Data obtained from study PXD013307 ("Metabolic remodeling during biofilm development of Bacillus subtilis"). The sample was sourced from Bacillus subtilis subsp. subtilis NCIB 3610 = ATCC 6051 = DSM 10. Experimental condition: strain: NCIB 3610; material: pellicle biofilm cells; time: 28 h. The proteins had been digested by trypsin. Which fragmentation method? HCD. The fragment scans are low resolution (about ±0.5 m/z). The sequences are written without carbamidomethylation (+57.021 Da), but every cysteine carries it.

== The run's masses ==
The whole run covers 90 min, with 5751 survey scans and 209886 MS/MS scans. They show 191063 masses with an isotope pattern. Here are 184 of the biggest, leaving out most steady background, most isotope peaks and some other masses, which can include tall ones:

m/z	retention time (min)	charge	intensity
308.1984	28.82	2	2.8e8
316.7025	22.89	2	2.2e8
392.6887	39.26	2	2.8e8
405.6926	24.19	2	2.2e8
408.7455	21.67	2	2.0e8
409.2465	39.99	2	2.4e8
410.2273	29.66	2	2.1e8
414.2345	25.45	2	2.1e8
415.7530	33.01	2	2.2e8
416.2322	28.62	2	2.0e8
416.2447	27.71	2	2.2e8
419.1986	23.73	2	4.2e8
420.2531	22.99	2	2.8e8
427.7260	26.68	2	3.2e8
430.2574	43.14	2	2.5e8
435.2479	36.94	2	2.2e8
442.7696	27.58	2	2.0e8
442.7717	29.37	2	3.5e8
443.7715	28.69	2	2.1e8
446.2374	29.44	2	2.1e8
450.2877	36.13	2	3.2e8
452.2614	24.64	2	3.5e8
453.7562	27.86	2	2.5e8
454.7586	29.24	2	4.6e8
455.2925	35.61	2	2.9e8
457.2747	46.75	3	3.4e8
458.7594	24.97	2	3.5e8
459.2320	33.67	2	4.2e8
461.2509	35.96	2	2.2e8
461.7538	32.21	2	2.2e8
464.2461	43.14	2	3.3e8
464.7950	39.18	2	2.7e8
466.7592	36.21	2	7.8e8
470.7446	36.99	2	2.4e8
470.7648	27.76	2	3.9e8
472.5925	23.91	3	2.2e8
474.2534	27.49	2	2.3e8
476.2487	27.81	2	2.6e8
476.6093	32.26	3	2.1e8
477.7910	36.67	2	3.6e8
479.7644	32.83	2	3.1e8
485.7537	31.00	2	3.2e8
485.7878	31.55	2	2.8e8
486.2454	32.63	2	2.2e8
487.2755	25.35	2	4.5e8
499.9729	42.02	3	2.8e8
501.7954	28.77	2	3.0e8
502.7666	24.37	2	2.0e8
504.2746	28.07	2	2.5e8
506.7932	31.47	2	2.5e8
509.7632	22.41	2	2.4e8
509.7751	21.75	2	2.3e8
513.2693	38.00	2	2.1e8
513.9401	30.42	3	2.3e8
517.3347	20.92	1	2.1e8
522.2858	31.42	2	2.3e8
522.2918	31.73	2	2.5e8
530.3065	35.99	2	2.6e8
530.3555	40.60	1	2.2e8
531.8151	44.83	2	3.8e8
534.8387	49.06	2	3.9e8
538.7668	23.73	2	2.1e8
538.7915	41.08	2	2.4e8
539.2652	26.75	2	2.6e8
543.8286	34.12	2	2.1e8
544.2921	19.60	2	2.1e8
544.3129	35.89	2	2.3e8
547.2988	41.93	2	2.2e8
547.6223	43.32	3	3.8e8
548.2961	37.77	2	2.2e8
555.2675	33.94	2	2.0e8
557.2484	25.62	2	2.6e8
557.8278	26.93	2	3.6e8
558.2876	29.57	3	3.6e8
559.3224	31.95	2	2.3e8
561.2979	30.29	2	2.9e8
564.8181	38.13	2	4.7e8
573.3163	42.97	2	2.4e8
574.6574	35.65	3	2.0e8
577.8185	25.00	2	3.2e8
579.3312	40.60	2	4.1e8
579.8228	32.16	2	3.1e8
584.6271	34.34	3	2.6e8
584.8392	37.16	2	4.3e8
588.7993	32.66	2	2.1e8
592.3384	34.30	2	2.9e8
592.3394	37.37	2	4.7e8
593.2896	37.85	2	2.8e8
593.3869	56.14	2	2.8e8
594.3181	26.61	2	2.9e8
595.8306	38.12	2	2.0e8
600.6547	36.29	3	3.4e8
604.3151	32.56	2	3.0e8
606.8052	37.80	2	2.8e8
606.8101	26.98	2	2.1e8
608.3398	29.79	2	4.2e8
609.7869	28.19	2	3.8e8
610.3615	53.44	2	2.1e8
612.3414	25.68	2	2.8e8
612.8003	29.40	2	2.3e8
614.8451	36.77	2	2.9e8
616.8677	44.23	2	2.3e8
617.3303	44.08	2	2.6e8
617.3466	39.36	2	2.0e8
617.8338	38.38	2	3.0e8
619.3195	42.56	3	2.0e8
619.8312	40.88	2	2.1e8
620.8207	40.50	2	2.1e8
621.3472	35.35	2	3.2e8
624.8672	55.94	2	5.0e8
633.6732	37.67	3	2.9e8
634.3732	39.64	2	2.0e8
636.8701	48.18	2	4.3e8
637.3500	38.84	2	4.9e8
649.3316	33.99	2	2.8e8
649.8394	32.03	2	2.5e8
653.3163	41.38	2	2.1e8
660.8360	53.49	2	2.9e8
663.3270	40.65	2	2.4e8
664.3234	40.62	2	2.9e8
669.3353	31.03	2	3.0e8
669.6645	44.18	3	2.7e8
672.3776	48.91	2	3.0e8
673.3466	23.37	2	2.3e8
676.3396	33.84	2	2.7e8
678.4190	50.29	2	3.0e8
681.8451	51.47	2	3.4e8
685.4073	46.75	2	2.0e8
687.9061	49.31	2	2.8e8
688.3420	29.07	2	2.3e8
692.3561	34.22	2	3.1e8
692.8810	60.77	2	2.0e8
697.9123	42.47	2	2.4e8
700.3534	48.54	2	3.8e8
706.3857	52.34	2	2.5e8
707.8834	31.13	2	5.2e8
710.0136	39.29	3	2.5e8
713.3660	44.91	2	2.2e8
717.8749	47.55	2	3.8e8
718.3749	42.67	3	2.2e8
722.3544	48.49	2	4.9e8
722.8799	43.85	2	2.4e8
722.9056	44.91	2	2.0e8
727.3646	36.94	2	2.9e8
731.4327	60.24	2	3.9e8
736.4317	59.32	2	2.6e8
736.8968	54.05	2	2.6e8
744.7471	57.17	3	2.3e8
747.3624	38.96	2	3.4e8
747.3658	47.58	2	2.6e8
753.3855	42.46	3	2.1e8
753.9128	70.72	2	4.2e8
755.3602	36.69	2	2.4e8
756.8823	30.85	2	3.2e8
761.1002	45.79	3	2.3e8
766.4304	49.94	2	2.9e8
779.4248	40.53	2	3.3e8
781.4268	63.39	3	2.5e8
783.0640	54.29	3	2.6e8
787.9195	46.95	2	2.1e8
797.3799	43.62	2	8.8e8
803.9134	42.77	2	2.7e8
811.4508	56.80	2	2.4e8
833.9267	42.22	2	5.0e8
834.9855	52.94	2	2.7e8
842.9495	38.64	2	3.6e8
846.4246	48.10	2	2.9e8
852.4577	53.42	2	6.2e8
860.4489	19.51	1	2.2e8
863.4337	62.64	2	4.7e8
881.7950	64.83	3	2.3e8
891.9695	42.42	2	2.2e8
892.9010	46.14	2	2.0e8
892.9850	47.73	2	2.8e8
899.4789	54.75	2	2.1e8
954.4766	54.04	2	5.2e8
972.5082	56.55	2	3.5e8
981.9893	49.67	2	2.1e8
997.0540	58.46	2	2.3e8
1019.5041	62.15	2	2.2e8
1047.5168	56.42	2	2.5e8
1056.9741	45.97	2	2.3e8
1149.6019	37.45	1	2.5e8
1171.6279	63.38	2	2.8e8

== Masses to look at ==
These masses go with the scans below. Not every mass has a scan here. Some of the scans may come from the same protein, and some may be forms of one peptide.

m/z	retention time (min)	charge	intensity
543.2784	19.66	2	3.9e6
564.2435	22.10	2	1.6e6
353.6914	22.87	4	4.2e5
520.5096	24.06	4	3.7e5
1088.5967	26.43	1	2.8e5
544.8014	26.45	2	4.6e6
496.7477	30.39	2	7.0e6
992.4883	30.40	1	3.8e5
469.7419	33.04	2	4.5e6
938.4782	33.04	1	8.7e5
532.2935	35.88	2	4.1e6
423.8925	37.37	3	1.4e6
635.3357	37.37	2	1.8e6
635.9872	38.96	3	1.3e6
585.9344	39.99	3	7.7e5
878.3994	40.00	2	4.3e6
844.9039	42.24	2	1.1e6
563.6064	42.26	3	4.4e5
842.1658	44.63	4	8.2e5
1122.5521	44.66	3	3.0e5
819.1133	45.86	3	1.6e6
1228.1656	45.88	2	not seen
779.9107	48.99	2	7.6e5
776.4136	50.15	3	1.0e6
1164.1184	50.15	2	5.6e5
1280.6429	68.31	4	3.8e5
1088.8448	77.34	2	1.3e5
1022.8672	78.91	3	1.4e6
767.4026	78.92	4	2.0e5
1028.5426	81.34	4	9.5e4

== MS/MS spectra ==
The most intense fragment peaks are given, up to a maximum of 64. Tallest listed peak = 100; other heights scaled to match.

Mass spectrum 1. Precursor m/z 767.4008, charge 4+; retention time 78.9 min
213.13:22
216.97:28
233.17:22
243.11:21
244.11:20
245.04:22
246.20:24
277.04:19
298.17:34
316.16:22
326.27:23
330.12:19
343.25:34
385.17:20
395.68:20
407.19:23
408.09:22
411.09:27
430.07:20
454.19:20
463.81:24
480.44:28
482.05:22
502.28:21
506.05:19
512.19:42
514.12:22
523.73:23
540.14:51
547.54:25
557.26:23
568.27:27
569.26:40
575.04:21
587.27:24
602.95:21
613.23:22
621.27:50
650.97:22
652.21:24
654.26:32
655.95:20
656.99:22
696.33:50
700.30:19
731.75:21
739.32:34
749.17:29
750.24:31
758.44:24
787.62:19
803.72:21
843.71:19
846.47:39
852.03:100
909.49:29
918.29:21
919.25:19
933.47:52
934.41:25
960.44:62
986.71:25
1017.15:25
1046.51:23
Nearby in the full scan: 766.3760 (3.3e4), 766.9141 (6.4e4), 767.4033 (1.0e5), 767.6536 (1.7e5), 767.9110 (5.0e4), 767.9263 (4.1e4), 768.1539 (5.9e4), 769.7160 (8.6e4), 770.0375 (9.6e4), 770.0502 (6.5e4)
Peaks accounted for:
- 216.97: b2
- 246.20: y2
- 298.17: b3-H2O
- 316.16: b3
- 343.25: y3
- 480.44: y4
- 569.26: b6-H2O
- 587.27: b6
- 803.72: y16^2
- 852.03: y17^2
- 909.49: y18^2
- 960.44: y19^2
Match: DTVTGLWDFITDPGETLSALGNAVIHPVK (confidence 0.45); else DTVTGIWDFITDPGETLSALGNAVIHPVK (confidence 0.45)
Protein: Toxin YokI (yokI, O31998)

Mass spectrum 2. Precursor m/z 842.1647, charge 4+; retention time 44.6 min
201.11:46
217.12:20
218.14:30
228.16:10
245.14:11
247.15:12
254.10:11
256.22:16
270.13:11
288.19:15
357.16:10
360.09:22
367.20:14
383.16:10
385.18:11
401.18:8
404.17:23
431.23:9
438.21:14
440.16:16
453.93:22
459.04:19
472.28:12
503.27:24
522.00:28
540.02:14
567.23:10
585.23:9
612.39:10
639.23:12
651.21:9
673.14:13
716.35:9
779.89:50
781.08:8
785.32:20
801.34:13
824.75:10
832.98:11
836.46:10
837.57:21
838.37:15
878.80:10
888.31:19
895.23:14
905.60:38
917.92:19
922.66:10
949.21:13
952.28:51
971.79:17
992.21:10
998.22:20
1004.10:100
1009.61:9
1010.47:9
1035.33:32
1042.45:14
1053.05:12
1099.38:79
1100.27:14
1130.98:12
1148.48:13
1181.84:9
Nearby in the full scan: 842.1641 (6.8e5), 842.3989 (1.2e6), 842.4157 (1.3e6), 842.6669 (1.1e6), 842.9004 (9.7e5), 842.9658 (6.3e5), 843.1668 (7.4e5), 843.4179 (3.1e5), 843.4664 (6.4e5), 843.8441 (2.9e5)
Peaks accounted for:
- 201.11: a2
- 218.14: y2
- 357.16: b3
- 404.17: y3
- 503.27: y4
- 716.35: b6
- 779.89: y20^3
- 905.60: y8
- 917.92: y16^2
- 1004.10: y26^3
- 1009.61: y18^2
- 1042.45: y9
Match: EVKPFDVVDYRPSNSPLENHHGVMDVWAK (confidence 0.90)
Protein: Toxin YokI (yokI, O31998)

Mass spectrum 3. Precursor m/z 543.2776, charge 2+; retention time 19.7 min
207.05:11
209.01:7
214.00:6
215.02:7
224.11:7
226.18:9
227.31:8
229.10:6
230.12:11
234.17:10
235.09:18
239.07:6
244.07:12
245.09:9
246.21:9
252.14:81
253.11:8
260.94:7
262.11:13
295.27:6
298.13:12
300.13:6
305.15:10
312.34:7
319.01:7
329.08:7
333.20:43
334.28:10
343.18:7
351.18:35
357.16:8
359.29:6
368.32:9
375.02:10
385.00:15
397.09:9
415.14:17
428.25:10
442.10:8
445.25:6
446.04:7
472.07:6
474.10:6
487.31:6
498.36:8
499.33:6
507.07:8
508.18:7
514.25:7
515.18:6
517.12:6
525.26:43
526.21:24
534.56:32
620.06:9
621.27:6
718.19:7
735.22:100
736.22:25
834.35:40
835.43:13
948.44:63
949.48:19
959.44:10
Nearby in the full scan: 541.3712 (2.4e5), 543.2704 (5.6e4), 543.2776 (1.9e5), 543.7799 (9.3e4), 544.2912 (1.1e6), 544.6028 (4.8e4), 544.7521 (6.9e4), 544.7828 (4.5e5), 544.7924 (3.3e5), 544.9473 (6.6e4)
Peaks accounted for:
- 224.11: a2
- 234.17: b2-H2O
- 235.09: b2-NH3
- 244.07: y2-H2O
- 252.14: b2
- 262.11: y2
- 333.20: b3-H2O
- 343.18: y3-H2O
- 351.18: b3
- 368.32: y6^2
- 534.56: precursor-H2O^2
- 735.22: y6
- 736.22: y6 M+1
- 834.35: y7
- 835.43: y7 M+1
- 948.44: y8
- 949.48: y8 M+1
Match: HNVPNYVSR (confidence 0.99)
Protein: Toxin YokI (yokI, O31998)

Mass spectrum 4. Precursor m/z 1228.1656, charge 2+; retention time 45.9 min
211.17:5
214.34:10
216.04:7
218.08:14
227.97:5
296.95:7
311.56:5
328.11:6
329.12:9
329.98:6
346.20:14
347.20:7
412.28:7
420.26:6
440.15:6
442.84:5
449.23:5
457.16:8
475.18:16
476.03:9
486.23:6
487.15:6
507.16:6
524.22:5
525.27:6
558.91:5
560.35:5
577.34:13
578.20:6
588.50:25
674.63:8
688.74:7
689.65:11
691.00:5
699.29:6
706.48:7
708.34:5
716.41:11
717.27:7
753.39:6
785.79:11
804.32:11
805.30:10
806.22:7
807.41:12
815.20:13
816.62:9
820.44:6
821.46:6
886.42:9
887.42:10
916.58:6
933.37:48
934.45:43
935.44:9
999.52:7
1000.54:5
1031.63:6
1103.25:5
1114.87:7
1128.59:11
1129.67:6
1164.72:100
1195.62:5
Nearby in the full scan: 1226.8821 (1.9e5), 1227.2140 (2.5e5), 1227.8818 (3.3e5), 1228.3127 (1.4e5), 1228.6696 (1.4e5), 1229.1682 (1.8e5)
Peaks accounted for:
- 211.17: b2-NH3
- 218.08: y2
- 227.97: b2
- 328.11: y3-H2O
- 329.12: y3-NH3
- 346.20: y3
- 420.26: a4
- 457.16: y4-H2O
- 475.18: y4
- 560.35: b5-NH3
- 577.34: b5
- 578.20: b5 M+1
- 699.29: y6-NH3
- 716.41: y6
- 804.32: b7
- 815.20: y7
- 886.42: y8
- 933.37: b8
- 999.52: y9
- 1000.54: y9 M+1
Match: KVGYENLEPAQVQLAVQIEQAK (confidence 0.99)
Protein: Toxin YokI (yokI, O31998)

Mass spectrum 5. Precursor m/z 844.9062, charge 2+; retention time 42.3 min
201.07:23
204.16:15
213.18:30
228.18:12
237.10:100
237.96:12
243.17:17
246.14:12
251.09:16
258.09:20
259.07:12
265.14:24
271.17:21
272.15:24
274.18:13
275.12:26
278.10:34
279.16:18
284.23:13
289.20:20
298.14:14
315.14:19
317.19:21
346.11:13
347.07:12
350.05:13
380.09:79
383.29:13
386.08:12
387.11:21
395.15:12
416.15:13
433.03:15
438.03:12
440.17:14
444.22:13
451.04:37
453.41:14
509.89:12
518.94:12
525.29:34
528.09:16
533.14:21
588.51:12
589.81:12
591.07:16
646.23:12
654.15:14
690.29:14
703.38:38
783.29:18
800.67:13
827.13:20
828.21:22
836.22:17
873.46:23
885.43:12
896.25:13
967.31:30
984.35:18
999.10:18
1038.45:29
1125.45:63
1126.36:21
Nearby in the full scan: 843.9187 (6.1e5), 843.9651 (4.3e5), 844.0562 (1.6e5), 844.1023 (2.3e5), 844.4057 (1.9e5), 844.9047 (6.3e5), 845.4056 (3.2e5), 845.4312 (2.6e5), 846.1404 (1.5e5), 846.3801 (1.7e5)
Peaks accounted for:
- 237.10: a2
- 258.09: y2-NH3
- 265.14: b2
- 275.12: y2
- 380.09: b3
- 433.03: b4-H2O
- 438.03: y3
- 451.04: b4
- 525.29: y4
- 654.15: y5
- 783.29: y6
- 896.25: y7
- 967.31: y8
- 1038.45: y9
- 1125.45: y10
- 1126.36: y10 M+1
Match: TYDAISAAIEESYQK (confidence 0.99)
Protein: Toxin YokI (yokI, O31998) (or a close relative)

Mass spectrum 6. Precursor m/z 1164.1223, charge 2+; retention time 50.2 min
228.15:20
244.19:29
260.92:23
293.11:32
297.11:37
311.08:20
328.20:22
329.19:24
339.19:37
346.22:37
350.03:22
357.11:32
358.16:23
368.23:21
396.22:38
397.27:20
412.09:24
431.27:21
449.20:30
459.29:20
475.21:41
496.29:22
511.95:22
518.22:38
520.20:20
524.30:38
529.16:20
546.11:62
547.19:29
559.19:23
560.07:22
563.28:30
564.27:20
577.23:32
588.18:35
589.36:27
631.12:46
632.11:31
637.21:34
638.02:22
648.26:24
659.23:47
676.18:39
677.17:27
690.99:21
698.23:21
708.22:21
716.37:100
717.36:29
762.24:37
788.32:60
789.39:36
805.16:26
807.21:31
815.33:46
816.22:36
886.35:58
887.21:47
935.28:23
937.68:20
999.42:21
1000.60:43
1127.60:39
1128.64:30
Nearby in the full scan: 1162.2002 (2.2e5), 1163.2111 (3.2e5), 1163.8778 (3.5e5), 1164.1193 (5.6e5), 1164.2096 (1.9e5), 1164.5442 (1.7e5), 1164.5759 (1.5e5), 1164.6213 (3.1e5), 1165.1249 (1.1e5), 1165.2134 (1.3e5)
Relative to scan 4, this peptide measures about 128.09 Da lighter. The peaks in common include scan 4's y3, y4, y6, y7, y8 and y9. Moved by the same mass: that scan's b5 to 449.20 (b4 here), b7 to 676.18 (b6 here), b8 to 805.16 (b7 here).
Peaks accounted for:
- 328.20: y3-H2O
- 329.19: y3-NH3
- 346.22: y3
- 431.27: b4-H2O
- 449.20: b4
- 475.21: y4
- 546.11: b5-NH3
- 547.19: b5-NH3 M+1
- 563.28: b5
- 588.18: y5
- 648.26: a6
- 659.23: b6-NH3
- 676.18: b6
- 698.23: y6-H2O
- 716.37: y6
- 717.36: y6 M+1
- 788.32: b7-NH3
- 789.39: b7-NH3 M+1
- 805.16: b7
- 815.33: y7
- 886.35: y8
- 999.42: y9
- 1127.60: y10
- 1128.64: y10 M+1
Match: VGYENLEPAQVQLAVQIEQAK (confidence 0.99)
Protein: Toxin YokI (yokI, O31998)

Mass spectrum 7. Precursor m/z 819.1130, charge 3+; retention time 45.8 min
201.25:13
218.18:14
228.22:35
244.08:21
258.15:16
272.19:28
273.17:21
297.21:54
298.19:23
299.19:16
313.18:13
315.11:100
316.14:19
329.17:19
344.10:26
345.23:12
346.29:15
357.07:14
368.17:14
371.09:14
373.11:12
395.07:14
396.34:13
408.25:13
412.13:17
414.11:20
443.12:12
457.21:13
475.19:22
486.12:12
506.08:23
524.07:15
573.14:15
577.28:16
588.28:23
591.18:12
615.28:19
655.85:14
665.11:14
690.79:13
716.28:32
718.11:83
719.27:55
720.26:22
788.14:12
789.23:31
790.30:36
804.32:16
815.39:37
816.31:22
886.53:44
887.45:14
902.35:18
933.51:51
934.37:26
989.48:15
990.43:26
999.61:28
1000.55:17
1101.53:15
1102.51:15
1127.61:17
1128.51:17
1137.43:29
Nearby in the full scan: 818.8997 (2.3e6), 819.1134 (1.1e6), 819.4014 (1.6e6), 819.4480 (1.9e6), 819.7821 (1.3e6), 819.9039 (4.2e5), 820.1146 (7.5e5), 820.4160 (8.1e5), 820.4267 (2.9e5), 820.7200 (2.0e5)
The same neutral mass as scan 4, at another charge and at about the same time. Shared peaks include that scan's b8, y2, y3, y4, y6, y7, y8 and y9.
Peaks accounted for:
- 218.18: y2
- 228.22: b2
- 329.17: y3-NH3
- 346.29: y3
- 408.25: y7^2
- 457.21: y4-H2O
- 475.19: y4
- 577.28: b5
- 588.28: y5
- 615.28: b11^2
- 665.11: b12^2
- 716.28: y6
- 804.32: b7
- 815.39: y7
- 816.31: y7 M+1
- 886.53: y8
- 887.45: y8 M+1
- 933.51: b8
- 934.37: b8 M+1
- 999.61: y9
- 1000.55: y9 M+1
- 1101.53: b10
- 1127.61: y10
Match: KVGYENLEPAQVQLAVQIEQAK (confidence 0.99)
Protein: Toxin YokI (yokI, O31998)

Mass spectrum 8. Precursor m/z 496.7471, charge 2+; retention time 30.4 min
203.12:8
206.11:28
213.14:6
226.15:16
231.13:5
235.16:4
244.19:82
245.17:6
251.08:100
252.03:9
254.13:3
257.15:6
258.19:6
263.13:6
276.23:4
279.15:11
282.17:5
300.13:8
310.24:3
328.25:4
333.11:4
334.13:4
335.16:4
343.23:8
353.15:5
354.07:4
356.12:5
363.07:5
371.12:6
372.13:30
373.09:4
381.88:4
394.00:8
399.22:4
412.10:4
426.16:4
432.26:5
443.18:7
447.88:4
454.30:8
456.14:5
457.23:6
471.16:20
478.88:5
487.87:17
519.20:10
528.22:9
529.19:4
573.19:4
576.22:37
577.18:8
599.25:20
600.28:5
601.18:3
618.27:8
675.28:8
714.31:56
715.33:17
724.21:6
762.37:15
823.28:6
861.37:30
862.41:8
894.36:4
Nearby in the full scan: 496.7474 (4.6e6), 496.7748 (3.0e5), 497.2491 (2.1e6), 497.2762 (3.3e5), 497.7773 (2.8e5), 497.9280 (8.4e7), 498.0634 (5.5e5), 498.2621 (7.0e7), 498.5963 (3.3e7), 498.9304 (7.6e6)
Peaks accounted for:
- 226.15: y2-H2O
- 244.19: y2
- 251.08: a2
- 279.15: b2
- 300.13: y6^2
- 343.23: y3
- 394.00: b3
- 457.23: y4
- 487.87: precursor-H2O^2
- 528.22: y5
- 529.19: y5 M+1
- 599.25: y6
- 600.28: y6 M+1
- 714.31: y7
- 715.33: y7 M+1
- 861.37: y8
- 862.41: y8 M+1
Match: MFDAANVPK (confidence 0.99)
Protein: Toxin YokI (yokI, O31998)

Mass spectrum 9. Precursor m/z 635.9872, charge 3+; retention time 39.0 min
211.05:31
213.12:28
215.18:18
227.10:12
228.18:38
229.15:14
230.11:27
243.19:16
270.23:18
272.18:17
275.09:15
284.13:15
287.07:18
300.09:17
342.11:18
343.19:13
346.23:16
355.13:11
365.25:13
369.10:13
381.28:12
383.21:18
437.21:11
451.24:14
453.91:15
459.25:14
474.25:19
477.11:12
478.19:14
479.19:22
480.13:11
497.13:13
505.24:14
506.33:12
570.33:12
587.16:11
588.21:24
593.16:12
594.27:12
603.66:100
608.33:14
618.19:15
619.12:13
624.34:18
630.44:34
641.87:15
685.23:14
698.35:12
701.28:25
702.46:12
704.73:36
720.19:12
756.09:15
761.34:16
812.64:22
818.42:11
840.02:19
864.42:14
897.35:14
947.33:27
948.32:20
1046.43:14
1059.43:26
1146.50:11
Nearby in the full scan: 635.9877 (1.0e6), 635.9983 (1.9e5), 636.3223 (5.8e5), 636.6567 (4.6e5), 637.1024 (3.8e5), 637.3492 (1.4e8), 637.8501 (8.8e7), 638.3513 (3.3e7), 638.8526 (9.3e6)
Peaks accounted for:
- 211.05: b2-NH3
- 228.18: b2
- 275.09: y2
- 346.23: y3
- 383.21: b4-NH3
- 459.25: y4
- 570.33: y5-H2O
- 588.21: y5
- 603.66: y10^2 or b11^2
- 701.28: b7 or y6
- 704.73: y12^2
- 840.02: y15^2
- 864.42: y7
Match: LNDGVSDPDEYLEIAKK (confidence 0.99)
Protein: Toxin YokI (yokI, O31998) (or a close relative)

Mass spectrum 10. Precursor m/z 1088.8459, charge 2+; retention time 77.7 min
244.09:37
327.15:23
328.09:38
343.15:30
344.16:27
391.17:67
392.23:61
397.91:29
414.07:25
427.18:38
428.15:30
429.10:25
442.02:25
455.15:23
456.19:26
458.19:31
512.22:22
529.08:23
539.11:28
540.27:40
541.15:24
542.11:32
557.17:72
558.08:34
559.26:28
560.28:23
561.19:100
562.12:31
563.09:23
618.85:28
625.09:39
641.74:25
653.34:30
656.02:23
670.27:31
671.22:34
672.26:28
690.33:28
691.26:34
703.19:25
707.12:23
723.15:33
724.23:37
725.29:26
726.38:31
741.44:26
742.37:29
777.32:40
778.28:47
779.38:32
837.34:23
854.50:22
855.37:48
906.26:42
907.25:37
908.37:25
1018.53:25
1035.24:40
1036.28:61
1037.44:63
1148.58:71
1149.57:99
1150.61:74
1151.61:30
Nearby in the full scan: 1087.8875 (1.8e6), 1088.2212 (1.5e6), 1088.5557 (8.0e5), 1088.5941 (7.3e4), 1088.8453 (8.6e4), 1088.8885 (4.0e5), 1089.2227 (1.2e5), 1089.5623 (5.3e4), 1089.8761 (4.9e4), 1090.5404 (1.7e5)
Peaks accounted for: -
Match: unassigned

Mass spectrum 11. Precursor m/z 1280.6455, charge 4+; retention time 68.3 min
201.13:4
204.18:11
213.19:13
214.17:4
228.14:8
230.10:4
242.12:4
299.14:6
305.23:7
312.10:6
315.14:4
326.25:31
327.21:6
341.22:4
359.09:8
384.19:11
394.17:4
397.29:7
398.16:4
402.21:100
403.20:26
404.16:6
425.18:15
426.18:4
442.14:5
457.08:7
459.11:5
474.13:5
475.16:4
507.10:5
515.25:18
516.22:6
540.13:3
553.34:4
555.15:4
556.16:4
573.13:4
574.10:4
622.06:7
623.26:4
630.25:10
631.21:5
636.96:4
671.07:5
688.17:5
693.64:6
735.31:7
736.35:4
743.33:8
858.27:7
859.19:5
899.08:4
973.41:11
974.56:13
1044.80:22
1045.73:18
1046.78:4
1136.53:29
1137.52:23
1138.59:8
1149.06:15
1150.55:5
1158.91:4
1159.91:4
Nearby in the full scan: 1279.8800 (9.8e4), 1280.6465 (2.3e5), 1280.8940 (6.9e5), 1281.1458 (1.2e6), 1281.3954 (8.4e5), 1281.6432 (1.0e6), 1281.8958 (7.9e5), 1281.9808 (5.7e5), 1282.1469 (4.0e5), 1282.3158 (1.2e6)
Peaks accounted for: -
Match: unidentified

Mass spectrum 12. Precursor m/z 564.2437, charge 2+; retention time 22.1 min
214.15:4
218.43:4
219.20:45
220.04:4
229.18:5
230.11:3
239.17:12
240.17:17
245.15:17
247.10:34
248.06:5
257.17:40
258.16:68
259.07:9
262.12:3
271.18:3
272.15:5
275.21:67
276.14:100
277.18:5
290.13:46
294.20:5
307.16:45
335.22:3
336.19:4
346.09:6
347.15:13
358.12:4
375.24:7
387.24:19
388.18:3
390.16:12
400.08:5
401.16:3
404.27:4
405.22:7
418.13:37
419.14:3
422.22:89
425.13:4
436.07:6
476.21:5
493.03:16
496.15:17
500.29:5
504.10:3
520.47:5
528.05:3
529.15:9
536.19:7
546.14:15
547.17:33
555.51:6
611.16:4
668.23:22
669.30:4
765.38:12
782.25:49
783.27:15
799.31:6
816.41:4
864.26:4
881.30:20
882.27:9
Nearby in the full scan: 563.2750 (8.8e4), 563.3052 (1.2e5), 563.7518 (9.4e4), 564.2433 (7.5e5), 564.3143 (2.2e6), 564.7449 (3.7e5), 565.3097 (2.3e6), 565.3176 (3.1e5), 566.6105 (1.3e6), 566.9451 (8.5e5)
Peaks accounted for:
- 247.10: b2
- 262.12: y2
- 346.09: b3
- 425.13: y3
- 496.15: y4
- 611.16: y5
- 668.23: y6
- 669.30: y6 M+1
- 782.25: y7
- 783.27: y7 M+1
- 864.26: y8-NH3
- 881.30: y8
- 882.27: y8 M+1
Match: DMVNGDAYSR (confidence 0.99)
Protein: Toxin YokI (yokI, O31998) (or a close relative)

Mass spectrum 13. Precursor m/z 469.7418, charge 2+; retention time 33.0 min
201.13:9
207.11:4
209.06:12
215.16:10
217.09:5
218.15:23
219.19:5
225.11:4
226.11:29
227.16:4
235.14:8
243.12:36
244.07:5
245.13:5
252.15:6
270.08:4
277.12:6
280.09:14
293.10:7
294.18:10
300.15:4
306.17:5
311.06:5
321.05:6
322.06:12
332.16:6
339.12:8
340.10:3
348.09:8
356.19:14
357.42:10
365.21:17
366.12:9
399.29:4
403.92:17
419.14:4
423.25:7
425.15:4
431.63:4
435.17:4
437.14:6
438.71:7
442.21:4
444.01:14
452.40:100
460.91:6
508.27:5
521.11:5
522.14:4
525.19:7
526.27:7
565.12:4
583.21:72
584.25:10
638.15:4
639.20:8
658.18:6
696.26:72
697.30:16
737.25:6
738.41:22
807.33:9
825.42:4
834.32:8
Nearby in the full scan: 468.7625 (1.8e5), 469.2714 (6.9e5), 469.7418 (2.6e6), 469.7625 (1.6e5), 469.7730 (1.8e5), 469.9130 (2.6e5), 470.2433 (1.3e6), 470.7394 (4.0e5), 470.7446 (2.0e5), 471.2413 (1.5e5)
Peaks accounted for:
- 201.13: y2-NH3
- 215.16: a2
- 218.15: y2
- 225.11: b2-H2O
- 226.11: b2-NH3
- 243.12: b2
- 339.12: b3-NH3
- 356.19: b3
- 365.21: y3
- 435.17: y4-NH3
- 452.40: y4
- 583.21: y5
- 584.25: y5 M+1
- 696.26: y6
- 697.30: y6 M+1
- 807.33: y7-NH3
Match: NQLMSFAK (confidence 0.99)
Protein: Toxin YokI (yokI, O31998)

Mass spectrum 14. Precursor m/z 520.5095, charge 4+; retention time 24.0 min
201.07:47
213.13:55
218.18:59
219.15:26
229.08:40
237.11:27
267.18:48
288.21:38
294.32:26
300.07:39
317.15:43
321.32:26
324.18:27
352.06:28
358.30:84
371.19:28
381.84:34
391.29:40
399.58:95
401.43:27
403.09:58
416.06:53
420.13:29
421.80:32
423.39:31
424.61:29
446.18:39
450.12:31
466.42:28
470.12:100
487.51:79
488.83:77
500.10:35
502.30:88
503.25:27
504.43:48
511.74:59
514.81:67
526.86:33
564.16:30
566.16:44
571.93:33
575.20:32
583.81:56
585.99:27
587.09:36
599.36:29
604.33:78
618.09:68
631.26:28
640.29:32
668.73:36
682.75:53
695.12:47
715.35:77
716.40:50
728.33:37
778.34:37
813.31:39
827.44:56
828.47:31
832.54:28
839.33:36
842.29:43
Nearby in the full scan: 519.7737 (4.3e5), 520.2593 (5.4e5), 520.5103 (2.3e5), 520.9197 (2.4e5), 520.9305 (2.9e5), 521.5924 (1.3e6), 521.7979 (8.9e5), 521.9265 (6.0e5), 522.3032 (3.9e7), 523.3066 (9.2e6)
Peaks accounted for:
- 218.18: y2
- 317.15: y3
- 416.06: y4
- 618.09: b10^2 or y6
- 715.35: y7
Match: M[+15.9949]VERHEIEGHEPMAVVAK selected as M+1 (confidence 0.45)
Protein: Bacilliredoxin BrxB (brxB, P54534), if the peptide is right

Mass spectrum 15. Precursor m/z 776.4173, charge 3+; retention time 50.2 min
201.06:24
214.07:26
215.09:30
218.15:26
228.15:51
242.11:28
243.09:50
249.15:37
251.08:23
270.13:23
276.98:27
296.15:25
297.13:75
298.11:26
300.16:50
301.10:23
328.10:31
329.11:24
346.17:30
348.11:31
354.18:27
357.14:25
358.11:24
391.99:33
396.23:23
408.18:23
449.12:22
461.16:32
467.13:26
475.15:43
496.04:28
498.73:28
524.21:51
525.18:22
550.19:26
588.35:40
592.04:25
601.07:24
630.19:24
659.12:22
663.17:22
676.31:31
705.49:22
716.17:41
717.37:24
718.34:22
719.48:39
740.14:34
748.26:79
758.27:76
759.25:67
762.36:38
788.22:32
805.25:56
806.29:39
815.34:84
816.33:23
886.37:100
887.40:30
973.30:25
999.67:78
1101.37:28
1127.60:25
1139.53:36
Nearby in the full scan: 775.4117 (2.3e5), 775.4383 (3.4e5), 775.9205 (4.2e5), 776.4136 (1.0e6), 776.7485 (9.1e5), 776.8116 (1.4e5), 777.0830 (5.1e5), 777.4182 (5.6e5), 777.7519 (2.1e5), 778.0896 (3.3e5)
Same neutral mass as scan 6, in a different charge state and at about the same time. Recurring here: scan 6's y3, y4, y5, y6, y7, y8, y9 and y10.
Peaks accounted for:
- 201.06: y2-NH3
- 218.15: y2
- 328.10: y3-H2O
- 346.17: y3
- 408.18: y7^2
- 449.12: b4
- 475.15: y4
- 588.35: y5
- 659.12: b6-NH3
- 676.31: b6
- 716.17: y6
- 717.37: y6 M+1
- 762.36: y14^2
- 788.22: b7-NH3
- 805.25: b7
- 815.34: y7
- 816.33: y7 M+1
- 886.37: y8
- 887.40: y8 M+1
- 973.30: b9
- 999.67: y9
- 1101.37: b10
- 1127.60: y10
Match: VGYENLEPAQVQLAVQIEQAK (confidence 0.99)
Protein: Toxin YokI (yokI, O31998)

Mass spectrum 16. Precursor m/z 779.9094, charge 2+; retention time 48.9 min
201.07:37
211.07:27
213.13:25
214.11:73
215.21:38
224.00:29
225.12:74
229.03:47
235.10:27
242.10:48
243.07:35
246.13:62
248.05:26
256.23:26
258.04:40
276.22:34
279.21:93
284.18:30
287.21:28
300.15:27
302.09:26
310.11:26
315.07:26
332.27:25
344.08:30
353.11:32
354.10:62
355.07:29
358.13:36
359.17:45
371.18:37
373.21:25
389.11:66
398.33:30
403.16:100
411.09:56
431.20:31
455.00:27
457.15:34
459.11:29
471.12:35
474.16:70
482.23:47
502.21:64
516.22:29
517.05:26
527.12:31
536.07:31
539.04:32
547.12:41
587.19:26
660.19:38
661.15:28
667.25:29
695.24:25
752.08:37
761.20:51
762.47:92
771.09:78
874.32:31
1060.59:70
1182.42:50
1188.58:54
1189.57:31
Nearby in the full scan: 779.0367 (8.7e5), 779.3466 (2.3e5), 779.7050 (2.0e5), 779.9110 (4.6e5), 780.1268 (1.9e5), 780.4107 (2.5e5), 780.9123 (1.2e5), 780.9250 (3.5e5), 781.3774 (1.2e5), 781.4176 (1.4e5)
Peaks accounted for:
- 214.11: a2
- 224.00: b2-H2O
- 225.12: b2-NH3
- 242.10: b2
- 246.13: y2
- 353.11: b3-H2O
- 354.10: b3-NH3
- 359.17: y3
- 371.18: b3
- 411.09: b4-NH3
- 474.16: y4
- 482.23: b5-NH3
- 502.21: y8^2
- 660.19: y5
- 667.25: b7-H2O
- 761.20: y6
- 771.09: precursor-H2O^2
- 874.32: y7
- 1060.59: y9
- 1188.58: y11
- 1189.57: y11 M+1
Match: QLEGAGEITWDIVK (confidence 0.99)
Protein: Toxin YokI (yokI, O31998) (or a close relative)

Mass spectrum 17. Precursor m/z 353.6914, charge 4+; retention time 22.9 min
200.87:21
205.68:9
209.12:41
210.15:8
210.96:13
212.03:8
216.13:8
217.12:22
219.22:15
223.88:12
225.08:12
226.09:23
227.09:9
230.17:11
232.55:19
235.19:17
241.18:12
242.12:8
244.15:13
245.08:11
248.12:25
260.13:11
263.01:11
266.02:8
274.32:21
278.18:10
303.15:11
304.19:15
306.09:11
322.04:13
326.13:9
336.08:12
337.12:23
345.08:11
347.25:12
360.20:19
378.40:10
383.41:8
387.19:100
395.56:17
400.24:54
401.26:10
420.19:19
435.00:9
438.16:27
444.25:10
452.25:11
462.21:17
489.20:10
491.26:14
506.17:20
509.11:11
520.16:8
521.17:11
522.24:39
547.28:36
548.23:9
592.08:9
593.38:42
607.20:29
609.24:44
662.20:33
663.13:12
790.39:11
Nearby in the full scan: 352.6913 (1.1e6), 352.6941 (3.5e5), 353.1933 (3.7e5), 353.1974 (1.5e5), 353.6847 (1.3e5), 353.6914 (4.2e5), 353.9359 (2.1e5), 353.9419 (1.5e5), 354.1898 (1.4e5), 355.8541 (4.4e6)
Peaks accounted for:
- 209.12: b2
- 303.15: y2
- 337.12: b3
- 400.24: y3
- 401.26: y3 M+1
- 420.19: b4-H2O
- 438.16: b4
- 452.25: y7^2
- 509.11: b5
- 547.28: y4
- 548.23: y4 M+1
- 593.38: y10-H2O^2
- 662.20: y5
- 663.13: y5 M+1
- 790.39: y6
Match: AHQTALQDFPKR (confidence 0.99)
Protein: Putative RNase YutE (yutE, O32126)

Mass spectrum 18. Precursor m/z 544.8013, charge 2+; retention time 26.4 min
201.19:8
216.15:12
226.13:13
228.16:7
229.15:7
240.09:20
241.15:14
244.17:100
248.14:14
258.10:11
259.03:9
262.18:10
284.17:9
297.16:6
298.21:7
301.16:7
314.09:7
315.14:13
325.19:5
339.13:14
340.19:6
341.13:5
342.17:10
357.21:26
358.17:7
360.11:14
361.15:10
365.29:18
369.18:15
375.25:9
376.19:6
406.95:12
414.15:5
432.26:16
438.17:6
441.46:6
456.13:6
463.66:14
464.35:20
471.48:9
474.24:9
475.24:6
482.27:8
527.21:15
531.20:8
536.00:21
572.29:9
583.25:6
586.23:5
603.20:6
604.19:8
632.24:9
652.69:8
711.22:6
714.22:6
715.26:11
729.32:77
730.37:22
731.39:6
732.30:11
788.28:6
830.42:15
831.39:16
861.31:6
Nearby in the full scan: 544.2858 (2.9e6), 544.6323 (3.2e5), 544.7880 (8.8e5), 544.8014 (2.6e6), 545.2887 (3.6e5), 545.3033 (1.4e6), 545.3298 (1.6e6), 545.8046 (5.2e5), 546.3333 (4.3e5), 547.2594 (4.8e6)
Peaks accounted for:
- 248.14: y2
- 259.03: b3
- 342.17: b4-H2O
- 360.11: b4
- 365.29: y7^2
- 414.15: y4-H2O
- 432.26: y4
- 536.00: precursor-H2O^2
- 632.24: y6
- 711.22: b8-NH3
- 729.32: y7
- 730.37: y7 M+1
- 830.42: y8
Match: GSNTPTVALTK (confidence 0.99)
Protein: Toxin YokI (yokI, O31998)

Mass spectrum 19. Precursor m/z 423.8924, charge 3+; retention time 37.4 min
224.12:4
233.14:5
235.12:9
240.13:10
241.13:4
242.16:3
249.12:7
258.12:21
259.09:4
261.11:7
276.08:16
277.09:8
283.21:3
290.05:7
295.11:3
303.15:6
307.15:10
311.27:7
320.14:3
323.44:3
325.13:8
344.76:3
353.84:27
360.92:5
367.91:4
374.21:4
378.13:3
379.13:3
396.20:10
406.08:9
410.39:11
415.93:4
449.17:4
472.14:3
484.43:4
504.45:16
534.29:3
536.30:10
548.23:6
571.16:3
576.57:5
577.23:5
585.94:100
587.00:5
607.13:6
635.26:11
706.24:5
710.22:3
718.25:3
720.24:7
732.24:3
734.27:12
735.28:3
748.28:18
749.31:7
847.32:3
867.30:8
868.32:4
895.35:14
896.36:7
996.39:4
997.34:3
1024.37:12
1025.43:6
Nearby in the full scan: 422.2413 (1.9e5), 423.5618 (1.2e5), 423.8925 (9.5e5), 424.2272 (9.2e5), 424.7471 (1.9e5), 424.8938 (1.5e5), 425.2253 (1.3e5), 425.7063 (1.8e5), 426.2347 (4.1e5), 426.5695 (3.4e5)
Peaks accounted for:
- 235.12: a2
- 258.12: y2-H2O
- 276.08: y2
- 406.08: y3-NH3
- 504.45: y7^2
- 536.30: y4
- 548.23: b4
- 585.94: y8^2
- 734.27: b5
- 735.28: b5 M+1
- 847.32: b6
Match: VYREWLFEK (confidence 0.99)
Protein: Toxin YokI (yokI, O31998)

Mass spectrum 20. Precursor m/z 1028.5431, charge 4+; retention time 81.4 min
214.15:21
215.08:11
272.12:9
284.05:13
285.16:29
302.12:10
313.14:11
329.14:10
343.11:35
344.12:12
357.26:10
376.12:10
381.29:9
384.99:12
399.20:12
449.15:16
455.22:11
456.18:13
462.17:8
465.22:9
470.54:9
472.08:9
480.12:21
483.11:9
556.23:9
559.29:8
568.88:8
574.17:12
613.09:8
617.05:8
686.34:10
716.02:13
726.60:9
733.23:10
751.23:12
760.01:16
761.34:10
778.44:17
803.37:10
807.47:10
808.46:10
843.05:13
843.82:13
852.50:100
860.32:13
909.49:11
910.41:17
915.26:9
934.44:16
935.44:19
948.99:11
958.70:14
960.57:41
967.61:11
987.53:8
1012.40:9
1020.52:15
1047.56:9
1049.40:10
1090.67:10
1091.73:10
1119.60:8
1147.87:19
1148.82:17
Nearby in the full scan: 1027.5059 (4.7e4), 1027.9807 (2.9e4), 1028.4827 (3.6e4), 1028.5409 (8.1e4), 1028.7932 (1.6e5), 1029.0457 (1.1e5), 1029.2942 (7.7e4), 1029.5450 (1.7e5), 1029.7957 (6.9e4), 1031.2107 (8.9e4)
Peaks accounted for:
- 313.14: b4
- 343.11: y3
- 455.22: a6
- 462.17: y4-H2O
- 465.22: b6-H2O
- 480.12: y4
- 483.11: b6
- 761.34: b8
- 803.37: y16^2
- 860.32: b9
- 909.49: b18^2 or y18^2
- 934.44: y9
- 1047.56: y10
Match: GVGVGLYDVGKDTVTGLWDFITDPGETLSALGNAVIHPVK (confidence 0.45); else GVGVGLYDVGKDTVTGIWDFITDPGETLSALGNAVIHPVK (confidence 0.45)
Protein: Toxin YokI (yokI, O31998)

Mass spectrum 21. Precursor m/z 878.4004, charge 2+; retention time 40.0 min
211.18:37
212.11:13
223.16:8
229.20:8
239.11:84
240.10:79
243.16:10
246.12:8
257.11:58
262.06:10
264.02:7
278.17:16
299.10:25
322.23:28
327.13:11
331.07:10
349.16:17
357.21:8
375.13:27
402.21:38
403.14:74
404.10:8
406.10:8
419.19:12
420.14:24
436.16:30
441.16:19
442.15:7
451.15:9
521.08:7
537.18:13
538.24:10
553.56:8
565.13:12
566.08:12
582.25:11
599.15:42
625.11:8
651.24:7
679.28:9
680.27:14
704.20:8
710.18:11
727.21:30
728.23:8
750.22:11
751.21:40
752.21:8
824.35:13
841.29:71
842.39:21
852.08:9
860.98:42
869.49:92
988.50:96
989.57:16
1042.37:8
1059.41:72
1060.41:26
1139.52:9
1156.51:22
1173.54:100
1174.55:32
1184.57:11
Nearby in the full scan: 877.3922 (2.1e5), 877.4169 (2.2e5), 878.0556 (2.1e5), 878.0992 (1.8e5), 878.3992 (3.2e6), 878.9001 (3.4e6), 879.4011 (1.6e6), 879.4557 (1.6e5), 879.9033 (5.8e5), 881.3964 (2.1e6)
Peaks accounted for:
- 229.20: a2
- 239.11: b2-H2O
- 257.11: b2
- 322.23: y2
- 402.21: b3-H2O
- 403.14: b3-NH3
- 404.10: b3-NH3 M+1
- 419.19: y3-NH3
- 420.14: b3
- 436.16: y3
- 565.13: b4-H2O
- 582.25: y4-NH3
- 599.15: y4
- 679.28: b5-H2O
- 680.27: b5-NH3
- 710.18: y5-NH3
- 727.21: y5
- 728.23: y5 M+1
- 750.22: b6-H2O or y11^2
- 824.35: y6-NH3
- 841.29: y6
- 842.39: y6 M+1
- 869.49: precursor-H2O^2
- 988.50: y7
- 989.57: y7 M+1
- 1042.37: y8-NH3
- 1059.41: y8
- 1060.41: y8 M+1
- 1139.52: b9-H2O
- 1156.51: y9-NH3
- 1173.54: y9
- 1174.55: y9 M+1
Match: QQYYNAFNQYNFR (confidence 0.99)
Protein: Toxin YokI (yokI, O31998)

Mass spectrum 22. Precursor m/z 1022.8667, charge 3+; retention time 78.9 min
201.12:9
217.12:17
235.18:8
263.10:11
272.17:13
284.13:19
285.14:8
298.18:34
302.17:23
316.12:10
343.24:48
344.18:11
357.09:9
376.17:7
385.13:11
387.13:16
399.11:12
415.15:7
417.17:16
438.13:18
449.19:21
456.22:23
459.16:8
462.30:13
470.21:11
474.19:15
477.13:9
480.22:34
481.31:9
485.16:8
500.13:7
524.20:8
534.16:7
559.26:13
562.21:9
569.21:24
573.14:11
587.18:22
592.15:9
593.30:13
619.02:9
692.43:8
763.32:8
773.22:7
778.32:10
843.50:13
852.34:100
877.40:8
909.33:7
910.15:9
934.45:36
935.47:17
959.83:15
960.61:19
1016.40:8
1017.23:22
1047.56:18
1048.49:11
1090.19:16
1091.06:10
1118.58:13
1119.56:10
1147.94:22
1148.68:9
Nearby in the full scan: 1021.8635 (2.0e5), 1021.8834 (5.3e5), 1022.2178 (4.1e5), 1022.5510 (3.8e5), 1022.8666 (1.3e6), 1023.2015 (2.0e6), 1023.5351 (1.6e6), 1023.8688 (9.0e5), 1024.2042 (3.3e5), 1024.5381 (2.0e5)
Peaks accounted for:
- 217.12: b2
- 316.12: b3
- 343.24: y3
- 399.11: b4-H2O
- 417.17: b4
- 456.22: b5-H2O
- 474.19: b5
- 480.22: y4
- 481.31: y4 M+1
- 524.20: y10^2
- 559.26: a6
- 569.21: b6-H2O
- 587.18: b6
- 593.30: y5
- 692.43: y6
- 763.32: y7
- 773.22: b7
- 852.34: y17^2
- 877.40: y8
- 909.33: y18^2
- 934.45: y9
- 935.47: y9 M+1
- 959.83: y19^2
- 1016.40: y20^2
- 1047.56: y10
- 1048.49: y10 M+1
- 1090.19: y21^2
- 1118.58: y11
- 1119.56: y11 M+1
Match: DTVTGLWDFITDPGETLSALGNAVIHPVK (confidence 0.50); else DTVTGIWDFITDPGETLSALGNAVIHPVK (confidence 0.50)
Protein: Toxin YokI (yokI, O31998)

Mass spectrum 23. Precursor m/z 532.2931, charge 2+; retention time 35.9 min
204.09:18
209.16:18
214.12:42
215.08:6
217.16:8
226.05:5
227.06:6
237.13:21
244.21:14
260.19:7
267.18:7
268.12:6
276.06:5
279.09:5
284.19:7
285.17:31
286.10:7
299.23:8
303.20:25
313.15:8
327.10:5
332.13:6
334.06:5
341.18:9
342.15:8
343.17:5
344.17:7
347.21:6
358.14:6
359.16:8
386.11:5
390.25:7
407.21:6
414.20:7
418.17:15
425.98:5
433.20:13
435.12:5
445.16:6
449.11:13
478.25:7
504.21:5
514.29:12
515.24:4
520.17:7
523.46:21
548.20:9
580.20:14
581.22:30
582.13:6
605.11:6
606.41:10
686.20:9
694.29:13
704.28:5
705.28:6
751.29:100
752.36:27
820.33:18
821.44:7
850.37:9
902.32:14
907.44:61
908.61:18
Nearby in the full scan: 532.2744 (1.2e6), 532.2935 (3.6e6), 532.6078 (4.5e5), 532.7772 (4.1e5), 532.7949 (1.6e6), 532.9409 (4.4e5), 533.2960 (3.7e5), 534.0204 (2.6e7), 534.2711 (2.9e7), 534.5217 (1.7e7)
Peaks accounted for:
- 204.09: y2
- 214.12: b3
- 285.17: y3-H2O or a4
- 303.20: y3
- 313.15: b4
- 418.17: y4
- 523.46: precursor-H2O^2
- 581.22: y5
- 582.13: y5 M+1
- 694.29: y6
- 751.29: y7
- 752.36: y7 M+1
- 850.37: y8
- 907.44: y9
- 908.61: y9 M+1
Match: GVGVGLYDVGK (confidence 0.99)
Protein: Toxin YokI (yokI, O31998) (or a close relative)

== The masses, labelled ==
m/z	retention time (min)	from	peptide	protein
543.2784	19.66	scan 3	HNVPNYVSR	yokI
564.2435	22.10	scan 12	DMVNGDAYSR	yokI (or a close relative)
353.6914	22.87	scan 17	AHQTALQDFPKR	yutE
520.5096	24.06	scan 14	M[+15.9949]VERHEIEGHEPMAVVAK selected as M+1 (only a guess)	brxB, if the peptide is right
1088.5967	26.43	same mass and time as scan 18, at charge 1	GSNTPTVALTK	yokI
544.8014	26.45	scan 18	GSNTPTVALTK	yokI
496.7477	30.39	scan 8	MFDAANVPK	yokI
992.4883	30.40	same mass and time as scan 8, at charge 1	MFDAANVPK	yokI
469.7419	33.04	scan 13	NQLMSFAK	yokI
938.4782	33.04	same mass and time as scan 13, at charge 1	NQLMSFAK	yokI
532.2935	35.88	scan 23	GVGVGLYDVGK	yokI (or a close relative)
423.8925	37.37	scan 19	VYREWLFEK	yokI
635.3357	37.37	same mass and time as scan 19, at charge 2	VYREWLFEK	yokI
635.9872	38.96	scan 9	LNDGVSDPDEYLEIAKK	yokI (or a close relative)
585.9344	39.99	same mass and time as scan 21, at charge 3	QQYYNAFNQYNFR	yokI
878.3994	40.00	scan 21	QQYYNAFNQYNFR	yokI
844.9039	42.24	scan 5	TYDAISAAIEESYQK	yokI (or a close relative)
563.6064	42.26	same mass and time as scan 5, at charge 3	TYDAISAAIEESYQK	yokI (or a close relative)
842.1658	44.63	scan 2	EVKPFDVVDYRPSNSPLENHHGVMDVWAK	yokI
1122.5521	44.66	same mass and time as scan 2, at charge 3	EVKPFDVVDYRPSNSPLENHHGVMDVWAK	yokI
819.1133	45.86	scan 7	KVGYENLEPAQVQLAVQIEQAK	yokI
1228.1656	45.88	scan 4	KVGYENLEPAQVQLAVQIEQAK	yokI
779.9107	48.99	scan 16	QLEGAGEITWDIVK	yokI (or a close relative)
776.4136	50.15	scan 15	VGYENLEPAQVQLAVQIEQAK	yokI
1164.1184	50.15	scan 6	VGYENLEPAQVQLAVQIEQAK	yokI
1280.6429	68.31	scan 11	no label	-
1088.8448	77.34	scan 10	no label	-
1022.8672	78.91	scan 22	DTVTGLWDFITDPGETLSALGNAVIHPVK (I or L uncertain)	yokI
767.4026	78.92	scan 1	DTVTGLWDFITDPGETLSALGNAVIHPVK (I or L uncertain)	yokI
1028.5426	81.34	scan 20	GVGVGLYDVGKDTVTGLWDFITDPGETLSALGNAVIHPVK (I or L uncertain)	yokI

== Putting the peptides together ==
- Scans 1, 2, 3, 4, 5, 6, 7, 8, 9, 12, 13, 15, 16, 18, 19, 20, 21, 22 and 23: 16 peptides of Toxin YokI (yokI, O31998). These scans cover residues 248-364, 443-450, 455-503, 512-520, 546-554 and 558-570 of its 571 residues. 5 of the peptides could also come from a close relative.